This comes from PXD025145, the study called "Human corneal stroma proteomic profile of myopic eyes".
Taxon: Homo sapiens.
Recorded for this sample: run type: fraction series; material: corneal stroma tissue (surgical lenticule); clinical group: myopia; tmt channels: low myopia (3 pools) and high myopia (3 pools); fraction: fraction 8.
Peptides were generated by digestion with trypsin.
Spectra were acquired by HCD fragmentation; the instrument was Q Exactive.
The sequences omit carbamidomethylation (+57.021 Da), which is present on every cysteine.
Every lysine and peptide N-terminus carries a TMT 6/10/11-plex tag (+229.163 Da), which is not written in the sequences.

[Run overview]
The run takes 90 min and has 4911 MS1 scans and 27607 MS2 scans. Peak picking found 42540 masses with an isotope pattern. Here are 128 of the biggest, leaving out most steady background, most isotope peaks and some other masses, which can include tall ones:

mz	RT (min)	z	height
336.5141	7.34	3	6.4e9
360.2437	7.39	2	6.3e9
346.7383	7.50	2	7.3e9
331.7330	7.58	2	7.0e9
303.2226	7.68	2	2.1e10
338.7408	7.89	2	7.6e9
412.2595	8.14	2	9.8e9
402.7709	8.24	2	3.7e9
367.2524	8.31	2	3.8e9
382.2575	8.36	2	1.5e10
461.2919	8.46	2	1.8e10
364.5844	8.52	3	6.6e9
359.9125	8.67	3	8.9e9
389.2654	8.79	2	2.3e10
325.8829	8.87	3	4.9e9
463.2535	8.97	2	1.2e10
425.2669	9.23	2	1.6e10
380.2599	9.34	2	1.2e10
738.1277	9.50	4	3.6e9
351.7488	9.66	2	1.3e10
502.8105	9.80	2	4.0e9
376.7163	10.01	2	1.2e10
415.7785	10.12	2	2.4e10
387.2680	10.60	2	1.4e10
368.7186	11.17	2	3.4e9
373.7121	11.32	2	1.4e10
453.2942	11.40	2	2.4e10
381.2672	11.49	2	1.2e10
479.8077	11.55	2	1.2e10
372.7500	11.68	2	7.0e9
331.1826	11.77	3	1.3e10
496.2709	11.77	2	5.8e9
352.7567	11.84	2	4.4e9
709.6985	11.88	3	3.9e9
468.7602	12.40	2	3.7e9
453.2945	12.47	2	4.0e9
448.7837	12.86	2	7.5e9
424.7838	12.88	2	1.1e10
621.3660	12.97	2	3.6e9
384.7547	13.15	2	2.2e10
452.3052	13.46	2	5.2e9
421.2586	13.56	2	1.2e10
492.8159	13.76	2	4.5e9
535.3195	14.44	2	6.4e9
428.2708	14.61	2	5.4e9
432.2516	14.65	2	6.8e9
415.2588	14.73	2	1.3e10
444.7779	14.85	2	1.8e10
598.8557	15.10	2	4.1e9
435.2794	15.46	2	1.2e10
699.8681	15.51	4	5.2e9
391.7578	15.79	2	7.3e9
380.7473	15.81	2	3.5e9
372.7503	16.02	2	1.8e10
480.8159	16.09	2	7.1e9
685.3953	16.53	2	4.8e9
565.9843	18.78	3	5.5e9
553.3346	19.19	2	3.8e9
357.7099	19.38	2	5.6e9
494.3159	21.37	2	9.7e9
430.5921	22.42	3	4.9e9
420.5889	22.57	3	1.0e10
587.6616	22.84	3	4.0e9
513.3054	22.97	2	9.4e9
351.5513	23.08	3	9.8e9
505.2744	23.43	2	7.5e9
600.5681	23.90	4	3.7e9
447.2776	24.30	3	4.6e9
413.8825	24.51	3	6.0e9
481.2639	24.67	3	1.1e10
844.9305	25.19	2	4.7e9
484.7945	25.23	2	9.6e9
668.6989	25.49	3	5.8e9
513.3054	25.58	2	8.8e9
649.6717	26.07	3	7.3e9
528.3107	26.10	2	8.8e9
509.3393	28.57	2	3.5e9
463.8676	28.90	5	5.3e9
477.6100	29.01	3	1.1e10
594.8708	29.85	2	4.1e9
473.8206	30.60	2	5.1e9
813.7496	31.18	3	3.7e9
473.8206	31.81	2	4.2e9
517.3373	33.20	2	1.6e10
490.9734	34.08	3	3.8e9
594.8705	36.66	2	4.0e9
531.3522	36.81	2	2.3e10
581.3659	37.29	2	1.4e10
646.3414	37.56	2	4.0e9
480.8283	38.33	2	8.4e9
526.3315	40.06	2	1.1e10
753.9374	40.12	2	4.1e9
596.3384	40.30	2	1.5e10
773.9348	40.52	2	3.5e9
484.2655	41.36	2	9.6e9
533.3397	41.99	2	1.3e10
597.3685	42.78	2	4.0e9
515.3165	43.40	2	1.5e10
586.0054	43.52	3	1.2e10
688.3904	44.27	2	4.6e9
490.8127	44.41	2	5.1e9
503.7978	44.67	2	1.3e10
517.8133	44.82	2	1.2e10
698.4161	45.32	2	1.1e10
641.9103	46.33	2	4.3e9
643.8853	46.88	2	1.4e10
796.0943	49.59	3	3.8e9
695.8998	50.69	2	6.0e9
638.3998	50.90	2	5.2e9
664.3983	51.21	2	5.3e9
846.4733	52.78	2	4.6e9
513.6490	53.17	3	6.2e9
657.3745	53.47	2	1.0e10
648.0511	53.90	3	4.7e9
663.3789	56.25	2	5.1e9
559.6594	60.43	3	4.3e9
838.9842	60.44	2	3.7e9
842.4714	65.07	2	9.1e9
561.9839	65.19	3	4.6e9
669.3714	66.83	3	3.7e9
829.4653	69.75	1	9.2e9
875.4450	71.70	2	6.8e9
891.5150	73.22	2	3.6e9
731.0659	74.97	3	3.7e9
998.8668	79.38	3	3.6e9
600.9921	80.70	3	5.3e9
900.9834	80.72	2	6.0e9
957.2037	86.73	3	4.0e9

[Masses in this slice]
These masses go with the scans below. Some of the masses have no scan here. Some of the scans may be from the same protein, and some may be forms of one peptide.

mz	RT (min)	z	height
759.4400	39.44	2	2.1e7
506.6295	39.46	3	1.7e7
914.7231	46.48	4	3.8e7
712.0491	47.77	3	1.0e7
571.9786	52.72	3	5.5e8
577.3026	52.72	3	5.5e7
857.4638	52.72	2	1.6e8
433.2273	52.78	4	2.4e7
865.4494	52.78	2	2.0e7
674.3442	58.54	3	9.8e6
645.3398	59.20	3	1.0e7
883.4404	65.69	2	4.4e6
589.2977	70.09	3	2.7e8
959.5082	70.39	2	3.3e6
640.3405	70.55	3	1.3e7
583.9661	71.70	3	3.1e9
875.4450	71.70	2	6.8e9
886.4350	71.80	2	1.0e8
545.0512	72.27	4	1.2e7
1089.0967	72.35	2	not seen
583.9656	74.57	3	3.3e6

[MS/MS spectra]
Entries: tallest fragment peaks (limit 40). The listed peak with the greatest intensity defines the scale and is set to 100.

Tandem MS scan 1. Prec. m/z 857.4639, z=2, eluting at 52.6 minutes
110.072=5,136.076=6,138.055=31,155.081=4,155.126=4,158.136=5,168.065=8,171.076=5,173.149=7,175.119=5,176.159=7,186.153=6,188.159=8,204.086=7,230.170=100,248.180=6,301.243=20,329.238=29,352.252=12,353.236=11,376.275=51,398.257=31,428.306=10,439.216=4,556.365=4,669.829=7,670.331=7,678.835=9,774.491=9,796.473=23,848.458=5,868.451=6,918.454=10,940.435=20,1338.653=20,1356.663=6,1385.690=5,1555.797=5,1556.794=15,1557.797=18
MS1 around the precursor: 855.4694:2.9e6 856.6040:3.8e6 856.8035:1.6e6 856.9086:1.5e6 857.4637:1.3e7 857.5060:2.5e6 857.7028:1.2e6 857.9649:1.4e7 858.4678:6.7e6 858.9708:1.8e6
Hits: {"VVQCSDLGLDK with a sodium ion in place of a proton (+21.982 Da) (unlocalised)": "90%"}
From: Decorin (DCN, P07585)
Peaks accounted for: {"230.170": "intact tag", "301.243": "a1", "329.238": "b1", "376.275": "y1", "428.306": "b2", "556.365": "b3", "774.491": "y5", "848.458": "parent-H2O²⁺", "940.435": "b6", "1338.653": "b10", "1385.690": "y10"}

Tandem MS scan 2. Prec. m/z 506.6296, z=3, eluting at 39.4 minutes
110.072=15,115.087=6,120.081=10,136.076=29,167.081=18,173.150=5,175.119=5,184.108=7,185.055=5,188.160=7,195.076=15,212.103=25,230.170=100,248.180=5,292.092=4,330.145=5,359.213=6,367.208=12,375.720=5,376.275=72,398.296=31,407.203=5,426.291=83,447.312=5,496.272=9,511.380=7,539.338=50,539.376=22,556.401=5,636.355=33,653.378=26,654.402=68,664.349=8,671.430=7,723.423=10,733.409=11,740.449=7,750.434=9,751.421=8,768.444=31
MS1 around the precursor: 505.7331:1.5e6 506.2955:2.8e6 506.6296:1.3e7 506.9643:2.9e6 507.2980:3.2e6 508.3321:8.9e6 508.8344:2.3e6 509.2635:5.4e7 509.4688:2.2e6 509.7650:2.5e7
Hits: {"PVIDNPNYK": "99%"}
From: Calnexin (CANX, P27824)
Peaks accounted for: {"136.076": "immonium Y", "184.108": "internal NP-CO", "212.103": "internal NP", "230.170": "intact tag", "367.208": "y4-NH3²⁺", "375.720": "y4²⁺", "376.275": "y1", "398.296": "a2", "426.291": "b2", "511.380": "a3", "539.338": "y2", "539.376": "b3", "636.355": "y3-NH3", "653.378": "y3", "654.402": "b4", "733.409": "y4-NH3", "740.449": "a5", "750.434": "y4", "751.421": "b5-NH3", "768.444": "b5"}

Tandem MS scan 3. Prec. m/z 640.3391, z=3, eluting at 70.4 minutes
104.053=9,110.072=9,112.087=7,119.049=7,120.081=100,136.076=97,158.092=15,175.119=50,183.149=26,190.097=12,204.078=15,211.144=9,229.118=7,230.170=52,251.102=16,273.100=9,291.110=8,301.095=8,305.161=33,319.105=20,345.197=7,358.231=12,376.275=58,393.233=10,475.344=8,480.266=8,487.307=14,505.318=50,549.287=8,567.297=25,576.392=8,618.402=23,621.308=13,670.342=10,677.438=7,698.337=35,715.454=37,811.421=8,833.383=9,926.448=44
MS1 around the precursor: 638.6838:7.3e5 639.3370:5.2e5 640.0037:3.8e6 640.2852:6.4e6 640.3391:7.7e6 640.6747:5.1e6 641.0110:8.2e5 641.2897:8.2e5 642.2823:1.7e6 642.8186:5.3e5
Hits: {"YSSMIDYNPLEK isolated at M+1": "98%"}
From: Myocilin (MYOC, Q99972)
Peaks accounted for: {"104.053": "immonium M", "136.076": "immonium Y", "183.149": "internal PL-CO", "211.144": "internal PL", "229.118": "internal ID", "230.170": "intact tag", "358.231": "y4²⁺", "376.275": "y1", "393.233": "b1", "480.266": "b2", "487.307": "y2-H2O", "505.318": "y2", "549.287": "b3-H2O", "567.297": "b3", "618.402": "y3", "670.342": "a4", "698.337": "b4", "715.454": "y4", "811.421": "b5", "926.448": "b6"}

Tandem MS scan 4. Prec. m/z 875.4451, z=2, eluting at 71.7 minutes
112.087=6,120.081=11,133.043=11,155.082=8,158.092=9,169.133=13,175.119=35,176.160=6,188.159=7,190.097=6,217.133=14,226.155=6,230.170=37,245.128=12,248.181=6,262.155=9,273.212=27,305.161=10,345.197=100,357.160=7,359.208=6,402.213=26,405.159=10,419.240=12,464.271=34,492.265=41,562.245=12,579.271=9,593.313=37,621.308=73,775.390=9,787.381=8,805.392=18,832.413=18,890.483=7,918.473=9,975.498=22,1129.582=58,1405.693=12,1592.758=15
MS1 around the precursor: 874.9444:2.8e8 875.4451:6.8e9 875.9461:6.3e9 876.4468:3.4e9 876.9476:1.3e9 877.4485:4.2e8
Hits: {"DFEPSLGPVCPFR": "99%"}
From: Decorin (DCN, P07585)
Peaks accounted for: {"112.087": "immonium R-NH3", "120.081": "immonium F", "133.043": "immonium C(cam)", "155.082": "internal GP", "158.092": "y1-NH3", "175.119": "y1", "217.133": "internal PF-CO", "230.170": "intact tag", "245.128": "internal PF", "305.161": "y2-NH3", "345.197": "b1", "357.160": "internal PVC", "402.213": "y3-NH3", "405.159": "internal CPF", "419.240": "y3", "464.271": "a2", "492.265": "b2", "562.245": "y4-NH3", "579.271": "y4", "593.313": "a3", "621.308": "b3", "775.390": "y6", "787.381": "b5-H2O", "805.392": "b5", "832.413": "y7", "890.483": "a6", "918.473": "b6", "975.498": "b7", "1129.582": "y10", "1405.693": "y12"}

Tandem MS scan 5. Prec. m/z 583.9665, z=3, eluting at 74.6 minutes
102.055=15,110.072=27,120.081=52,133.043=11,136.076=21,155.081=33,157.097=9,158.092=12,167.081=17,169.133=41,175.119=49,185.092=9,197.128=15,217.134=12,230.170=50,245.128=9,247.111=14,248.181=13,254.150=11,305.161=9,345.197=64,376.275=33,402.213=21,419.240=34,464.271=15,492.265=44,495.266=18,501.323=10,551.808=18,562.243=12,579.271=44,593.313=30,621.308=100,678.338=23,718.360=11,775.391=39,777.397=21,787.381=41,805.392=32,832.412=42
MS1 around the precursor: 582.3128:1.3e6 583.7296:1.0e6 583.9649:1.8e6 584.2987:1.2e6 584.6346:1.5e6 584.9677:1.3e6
Same neutral mass as scan 4, in a different charge state, but 3 min later. Recurring here: scan 4's b2, b3, b5, y1, y3, y4, y6 and y7.
Hits: {"DFEPSLGPVCPFR": "99%"}
From: Decorin (DCN, P07585)
Peaks accounted for: {"102.055": "immonium E", "120.081": "immonium F", "133.043": "immonium C(cam)", "155.081": "internal GP", "157.097": "internal PS-CO", "158.092": "y1-NH3", "167.081": "internal PS-H2O", "169.133": "internal PV-CO", "175.119": "y1", "185.092": "internal PS", "197.128": "internal PV", "217.134": "internal PF-CO", "230.170": "intact tag", "245.128": "internal PF", "254.150": "internal GPV", "305.161": "y2-NH3", "345.197": "b1", "402.213": "y3-NH3", "419.240": "y3", "464.271": "a2", "492.265": "b2", "562.243": "y4-NH3", "579.271": "y4", "593.313": "a3", "621.308": "b3", "678.338": "y5", "718.360": "b4", "775.391": "y6", "777.397": "a5", "787.381": "b5-H2O", "805.392": "b5", "832.412": "y7"}

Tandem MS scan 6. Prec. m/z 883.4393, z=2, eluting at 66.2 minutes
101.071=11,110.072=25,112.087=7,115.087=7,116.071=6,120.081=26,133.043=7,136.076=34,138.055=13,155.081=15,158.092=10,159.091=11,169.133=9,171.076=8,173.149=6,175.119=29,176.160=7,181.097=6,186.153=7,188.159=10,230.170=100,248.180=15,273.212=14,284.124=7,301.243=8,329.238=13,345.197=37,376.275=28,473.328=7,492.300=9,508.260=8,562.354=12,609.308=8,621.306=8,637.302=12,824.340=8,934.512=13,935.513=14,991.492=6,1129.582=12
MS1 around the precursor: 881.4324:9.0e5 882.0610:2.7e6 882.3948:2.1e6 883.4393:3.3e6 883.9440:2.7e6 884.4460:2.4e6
Hits: none found

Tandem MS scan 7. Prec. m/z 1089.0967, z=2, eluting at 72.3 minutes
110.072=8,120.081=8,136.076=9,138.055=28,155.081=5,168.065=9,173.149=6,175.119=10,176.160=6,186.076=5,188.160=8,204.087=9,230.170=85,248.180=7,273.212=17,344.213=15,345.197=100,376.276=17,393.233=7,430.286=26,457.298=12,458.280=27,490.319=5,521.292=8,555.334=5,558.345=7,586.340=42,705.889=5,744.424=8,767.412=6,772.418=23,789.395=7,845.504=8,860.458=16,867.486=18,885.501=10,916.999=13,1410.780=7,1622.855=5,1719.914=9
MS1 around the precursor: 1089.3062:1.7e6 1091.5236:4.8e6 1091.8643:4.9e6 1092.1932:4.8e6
Hits: {"DLPPDTTLLDLQNNK with a sodium ion in place of a proton (+21.982 Da) (unlocalised)": "90%"}
From: Decorin (DCN, P07585)
Peaks accounted for: {"230.170": "intact tag", "345.197": "b1", "376.276": "y1", "430.286": "a2", "458.280": "b2", "490.319": "y2", "555.334": "b3", "705.889": "y10²⁺", "767.412": "b5", "845.504": "y5", "860.458": "y13²⁺", "916.999": "y14²⁺", "1410.780": "y10", "1622.855": "y12", "1719.914": "y13"}

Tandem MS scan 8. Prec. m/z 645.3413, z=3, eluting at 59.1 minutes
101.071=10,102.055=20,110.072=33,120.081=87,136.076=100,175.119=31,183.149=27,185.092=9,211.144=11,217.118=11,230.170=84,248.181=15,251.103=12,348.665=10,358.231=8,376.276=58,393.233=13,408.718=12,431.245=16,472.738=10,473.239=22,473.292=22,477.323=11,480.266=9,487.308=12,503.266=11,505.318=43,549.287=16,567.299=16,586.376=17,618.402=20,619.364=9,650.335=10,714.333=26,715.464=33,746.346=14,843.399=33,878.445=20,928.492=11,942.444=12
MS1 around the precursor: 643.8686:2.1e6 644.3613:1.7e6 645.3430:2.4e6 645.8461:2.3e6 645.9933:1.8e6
Hits: {"YSSM(ox)IDYNPLEK": "90%"}
From: Myocilin (MYOC, Q99972)
Peaks accounted for: {"102.055": "immonium E", "136.076": "immonium Y", "230.170": "intact tag", "358.231": "y4²⁺", "376.276": "y1", "393.233": "b1", "480.266": "b2", "487.308": "y2-H2O", "505.318": "y2", "549.287": "b3-H2O", "567.299": "b3", "618.402": "y3", "650.335": "b4-CH4SO", "714.333": "b4", "878.445": "b6-CH4SO", "942.444": "b6"}

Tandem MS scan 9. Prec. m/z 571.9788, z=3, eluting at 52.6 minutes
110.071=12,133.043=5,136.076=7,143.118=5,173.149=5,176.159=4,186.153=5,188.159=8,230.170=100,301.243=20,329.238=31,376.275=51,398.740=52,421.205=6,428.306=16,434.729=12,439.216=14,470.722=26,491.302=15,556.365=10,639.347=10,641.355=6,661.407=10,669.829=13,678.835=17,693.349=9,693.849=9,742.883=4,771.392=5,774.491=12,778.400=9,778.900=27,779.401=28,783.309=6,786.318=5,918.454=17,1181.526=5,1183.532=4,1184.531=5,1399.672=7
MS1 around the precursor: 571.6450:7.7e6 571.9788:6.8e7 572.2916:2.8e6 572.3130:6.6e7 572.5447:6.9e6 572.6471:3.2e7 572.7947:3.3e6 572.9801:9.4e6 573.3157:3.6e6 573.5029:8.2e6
The same neutral mass as scan 1, in a different charge state and at about the same time. Recurring here: scan 1's b1, b2, b3, y1 and y5.
Hits: {"VVQCSDLGLDK + a sodium ion in place of a proton (+21.982 Da) (site open)": "90%"}
From: Decorin (DCN, P07585)
Peaks accounted for: {"133.043": "immonium C(cam)", "230.170": "intact tag", "301.243": "a1", "329.238": "b1", "376.275": "y1", "421.205": "internal D(na)LGL", "428.306": "b2", "491.302": "y2", "556.365": "b3", "661.407": "y4", "693.349": "y10²⁺", "693.849": "y10²⁺ isotope", "774.491": "y5"}

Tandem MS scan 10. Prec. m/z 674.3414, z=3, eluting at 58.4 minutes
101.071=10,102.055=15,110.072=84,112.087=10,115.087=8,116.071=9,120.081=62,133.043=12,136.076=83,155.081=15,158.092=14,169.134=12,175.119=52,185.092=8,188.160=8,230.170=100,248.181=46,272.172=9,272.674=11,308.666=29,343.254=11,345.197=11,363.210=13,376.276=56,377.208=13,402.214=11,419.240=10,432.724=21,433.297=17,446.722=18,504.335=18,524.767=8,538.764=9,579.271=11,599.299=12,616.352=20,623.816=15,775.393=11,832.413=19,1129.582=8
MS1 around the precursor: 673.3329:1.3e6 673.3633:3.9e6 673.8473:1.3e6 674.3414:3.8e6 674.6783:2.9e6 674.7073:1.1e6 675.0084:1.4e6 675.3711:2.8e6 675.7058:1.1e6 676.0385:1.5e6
Compared with scan 5, this peptide measures about 271.12 Da heavier. The peaks in common include that scan's b1, y1, y3, y4, y6 and y7.
Hits: {"DRDFEPSLGPVCPFR": "99%"}
From: Decorin (DCN, P07585)
Peaks accounted for: {"102.055": "immonium E", "112.087": "immonium R-NH3", "120.081": "immonium F", "133.043": "immonium C(cam)", "158.092": "y1-NH3", "175.119": "y1", "230.170": "intact tag", "308.666": "b3²⁺", "345.197": "b1", "402.214": "y3-NH3", "419.240": "y3", "446.722": "b5²⁺", "538.764": "b7²⁺", "579.271": "y4", "599.299": "b3-NH3", "623.816": "b9²⁺", "775.393": "y6", "832.413": "y7", "1129.582": "y10"}

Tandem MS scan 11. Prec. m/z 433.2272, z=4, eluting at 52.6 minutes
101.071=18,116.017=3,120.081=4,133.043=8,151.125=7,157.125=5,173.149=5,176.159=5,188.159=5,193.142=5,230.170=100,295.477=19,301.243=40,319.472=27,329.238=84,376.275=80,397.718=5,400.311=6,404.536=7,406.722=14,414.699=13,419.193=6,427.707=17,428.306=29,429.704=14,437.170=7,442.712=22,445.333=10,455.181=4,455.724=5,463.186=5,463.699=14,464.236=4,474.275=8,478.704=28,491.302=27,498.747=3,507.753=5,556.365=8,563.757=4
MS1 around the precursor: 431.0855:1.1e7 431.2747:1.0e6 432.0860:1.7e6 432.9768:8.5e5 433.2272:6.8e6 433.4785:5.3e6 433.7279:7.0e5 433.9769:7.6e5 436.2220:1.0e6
Relative to scan 9, this peptide measures about 15.97 Da heavier. The peaks in common include that scan's b1, b2, b3, y1 and y2.
Hits: {"VVQCSDLGLDK plus a calcium ion in place of two protons (+37.947 Da), site not determined": "90%"}
From: Decorin (DCN, P07585)
Peaks accounted for: {"101.071": "immonium Q", "133.043": "immonium C(cam)", "230.170": "intact tag", "301.243": "a1", "329.238": "b1", "376.275": "y1", "400.311": "a2", "428.306": "b2", "437.170": "internal D(ca)LGL", "455.724": "y6-NH3²⁺", "464.236": "y6²⁺", "474.275": "y2-NH3", "491.302": "y2", "498.747": "y7-H2O²⁺", "507.753": "y7²⁺", "556.365": "b3"}

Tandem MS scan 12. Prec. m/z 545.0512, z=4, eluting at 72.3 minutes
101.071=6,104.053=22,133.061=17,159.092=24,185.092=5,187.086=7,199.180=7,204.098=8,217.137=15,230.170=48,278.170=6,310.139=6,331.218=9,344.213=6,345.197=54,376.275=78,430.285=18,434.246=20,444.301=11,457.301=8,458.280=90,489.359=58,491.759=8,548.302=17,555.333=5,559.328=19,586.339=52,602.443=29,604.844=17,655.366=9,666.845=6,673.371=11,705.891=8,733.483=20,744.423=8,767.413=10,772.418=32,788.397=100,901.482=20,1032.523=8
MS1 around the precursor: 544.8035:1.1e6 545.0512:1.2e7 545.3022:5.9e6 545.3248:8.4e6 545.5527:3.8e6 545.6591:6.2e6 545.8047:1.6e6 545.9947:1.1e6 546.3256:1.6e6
Same neutral mass as scan 7, in a different charge state and at about the same time. Shared peaks include that scan's b1, b2, b3, b5, y1 and y10²⁺.
Hits: {"DLPPDTTLLDLQNNK + a sodium ion in place of a proton (+21.982 Da) (site open)": "90%"}
From: Decorin (DCN, P07585)
Peaks accounted for: {"101.071": "immonium Q", "230.170": "intact tag", "310.139": "internal PPD", "345.197": "b1", "376.275": "y1", "430.285": "a2", "458.280": "b2", "491.759": "y6²⁺", "548.302": "y7²⁺", "555.333": "b3", "604.844": "y8²⁺", "655.366": "y9²⁺", "705.891": "y10²⁺", "767.413": "b5"}

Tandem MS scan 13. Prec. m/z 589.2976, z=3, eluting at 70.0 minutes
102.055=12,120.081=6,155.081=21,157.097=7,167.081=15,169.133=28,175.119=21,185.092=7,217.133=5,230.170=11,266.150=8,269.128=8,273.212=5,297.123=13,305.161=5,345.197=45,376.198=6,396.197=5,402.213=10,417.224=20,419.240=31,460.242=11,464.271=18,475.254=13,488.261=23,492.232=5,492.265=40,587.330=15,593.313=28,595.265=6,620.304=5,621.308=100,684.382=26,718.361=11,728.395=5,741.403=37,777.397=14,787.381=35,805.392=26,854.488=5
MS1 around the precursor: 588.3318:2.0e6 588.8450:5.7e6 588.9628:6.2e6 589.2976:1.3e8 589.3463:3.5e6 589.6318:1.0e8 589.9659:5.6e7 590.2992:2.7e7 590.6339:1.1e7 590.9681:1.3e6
Against scan 5, this peptide measures about 15.99 Da heavier. Shared peaks include that scan's b1, b2, b3, b4, b5, y1 and y3.
Hits: {"DFEPSLGP(ox)VCPFR": "70%"}
From: Decorin (DCN, P07585), if the peptide is right
Peaks accounted for: {"102.055": "immonium E", "120.081": "immonium F", "157.097": "internal PS-CO", "167.081": "internal PS-H2O", "175.119": "y1", "185.092": "internal PS", "230.170": "intact tag", "305.161": "y2-NH3", "345.197": "b1", "396.197": "y6²⁺", "402.213": "y3-NH3", "419.240": "y3", "464.271": "a2", "492.265": "b2", "593.313": "a3", "621.308": "b3", "718.361": "b4", "777.397": "a5", "787.381": "b5-H2O", "805.392": "b5"}

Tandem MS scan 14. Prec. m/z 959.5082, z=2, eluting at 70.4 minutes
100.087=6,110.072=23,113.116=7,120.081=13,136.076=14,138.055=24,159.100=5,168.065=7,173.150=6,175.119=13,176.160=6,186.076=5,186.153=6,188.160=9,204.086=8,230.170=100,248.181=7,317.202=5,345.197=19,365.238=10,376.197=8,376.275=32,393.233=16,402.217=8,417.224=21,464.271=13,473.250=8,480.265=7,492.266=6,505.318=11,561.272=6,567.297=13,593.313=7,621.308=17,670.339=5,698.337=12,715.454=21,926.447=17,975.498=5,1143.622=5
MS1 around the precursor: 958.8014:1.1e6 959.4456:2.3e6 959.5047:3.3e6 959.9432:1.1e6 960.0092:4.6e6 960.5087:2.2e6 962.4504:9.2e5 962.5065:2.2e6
Against scan 8, this peptide measures about 16.00 Da lighter. Shared peaks include scan 8's b1, b2, b3, y1 and y2. Moved by the same mass: scan 8's b4 to 698.337, b6 to 926.447.
Hits: {"YSSMIDYNPLEK": "99%"}
From: Myocilin (MYOC, Q99972)
Peaks accounted for: {"136.076": "immonium Y", "230.170": "intact tag", "365.238": "a1", "376.275": "y1", "393.233": "b1", "480.265": "b2", "505.318": "y2", "567.297": "b3", "670.339": "a4", "698.337": "b4", "715.454": "y4", "926.447": "b6"}

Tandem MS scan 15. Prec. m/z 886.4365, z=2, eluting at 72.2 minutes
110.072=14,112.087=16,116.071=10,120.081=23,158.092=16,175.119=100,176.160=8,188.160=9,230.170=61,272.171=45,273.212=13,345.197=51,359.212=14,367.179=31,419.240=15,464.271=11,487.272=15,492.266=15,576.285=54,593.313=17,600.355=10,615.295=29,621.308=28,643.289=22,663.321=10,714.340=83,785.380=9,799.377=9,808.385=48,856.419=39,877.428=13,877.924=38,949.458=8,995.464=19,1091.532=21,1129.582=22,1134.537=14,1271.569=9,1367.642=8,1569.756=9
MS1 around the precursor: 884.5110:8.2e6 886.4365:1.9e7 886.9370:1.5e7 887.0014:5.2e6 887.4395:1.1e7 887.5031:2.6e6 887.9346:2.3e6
Hits: none found

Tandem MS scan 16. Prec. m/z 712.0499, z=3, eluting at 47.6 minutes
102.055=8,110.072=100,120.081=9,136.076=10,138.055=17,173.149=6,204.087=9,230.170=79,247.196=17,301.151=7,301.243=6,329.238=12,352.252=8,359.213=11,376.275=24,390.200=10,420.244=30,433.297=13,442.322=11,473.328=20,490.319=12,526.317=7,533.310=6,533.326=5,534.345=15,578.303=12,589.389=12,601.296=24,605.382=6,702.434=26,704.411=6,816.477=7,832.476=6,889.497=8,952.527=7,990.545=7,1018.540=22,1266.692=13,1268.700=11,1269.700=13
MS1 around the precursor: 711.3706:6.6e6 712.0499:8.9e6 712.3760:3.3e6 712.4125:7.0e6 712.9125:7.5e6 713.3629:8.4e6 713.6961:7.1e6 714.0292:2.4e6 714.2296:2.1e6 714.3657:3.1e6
Hits: {"VLFNEGEHYNPATGK": "99%"}
From: Complement C1q tumor necrosis factor-related protein 7 (C1QTNF7, Q9BXJ2)
Peaks accounted for: {"102.055": "immonium E", "110.072": "immonium H", "120.081": "immonium F", "136.076": "immonium Y", "230.170": "intact tag", "301.243": "a1", "329.238": "b1", "376.275": "y1", "433.297": "y2", "442.322": "b2", "534.345": "y3", "578.303": "b8²⁺", "589.389": "b3", "605.382": "y4", "702.434": "y5", "816.477": "y6", "832.476": "b5", "889.497": "b6", "990.545": "a7", "1018.540": "b7"}

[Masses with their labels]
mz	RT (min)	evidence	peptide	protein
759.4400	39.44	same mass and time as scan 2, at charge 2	PVIDNPNYK	CANX
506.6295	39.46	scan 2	PVIDNPNYK	CANX
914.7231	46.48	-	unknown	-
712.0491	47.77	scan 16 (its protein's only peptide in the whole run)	VLFNEGEHYNPATGK	C1QTNF7 (rests on one peptide)
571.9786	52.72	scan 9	VVQCSDLGLDK and a sodium ion in place of a proton (+21.982 Da), position not fixed by the fragments	DCN
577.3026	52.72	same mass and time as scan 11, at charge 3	VVQCSDLGLDK with a calcium ion in place of two protons (+37.947 Da) (unlocalised)	DCN
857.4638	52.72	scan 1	VVQCSDLGLDK, carrying a sodium ion in place of a proton (+21.982 Da) at an undetermined site	DCN
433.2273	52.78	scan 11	VVQCSDLGLDK + a calcium ion in place of two protons (+37.947 Da) (site open)	DCN
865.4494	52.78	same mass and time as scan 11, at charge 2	VVQCSDLGLDK with a calcium ion in place of two protons (+37.947 Da) (unlocalised)	DCN
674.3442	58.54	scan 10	DRDFEPSLGPVCPFR	DCN
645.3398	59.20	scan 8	YSSM(ox)IDYNPLEK	MYOC
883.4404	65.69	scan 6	unknown	-
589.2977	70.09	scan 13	DFEPSLGP(ox)VCPFR (uncertain)	DCN, if the peptide is right
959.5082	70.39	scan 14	YSSMIDYNPLEK	MYOC
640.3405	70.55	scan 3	YSSMIDYNPLEK isolated at M+1	MYOC
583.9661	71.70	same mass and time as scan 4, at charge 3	DFEPSLGPVCPFR	DCN
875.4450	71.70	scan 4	DFEPSLGPVCPFR	DCN
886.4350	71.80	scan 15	unknown	-
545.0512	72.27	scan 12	DLPPDTTLLDLQNNK plus a sodium ion in place of a proton (+21.982 Da), site not determined	DCN
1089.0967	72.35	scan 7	DLPPDTTLLDLQNNK with a sodium ion in place of a proton (+21.982 Da) (unlocalised)	DCN
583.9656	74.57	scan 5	DFEPSLGPVCPFR	DCN

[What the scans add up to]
- Scans 1, 4, 5, 7, 9, 10, 11 and 12: 4 peptides of Decorin (DCN, P07585). These scans cover residues 43-57, 64-74 and 78-92 of its 359 residues. Scan 13 may belong here too.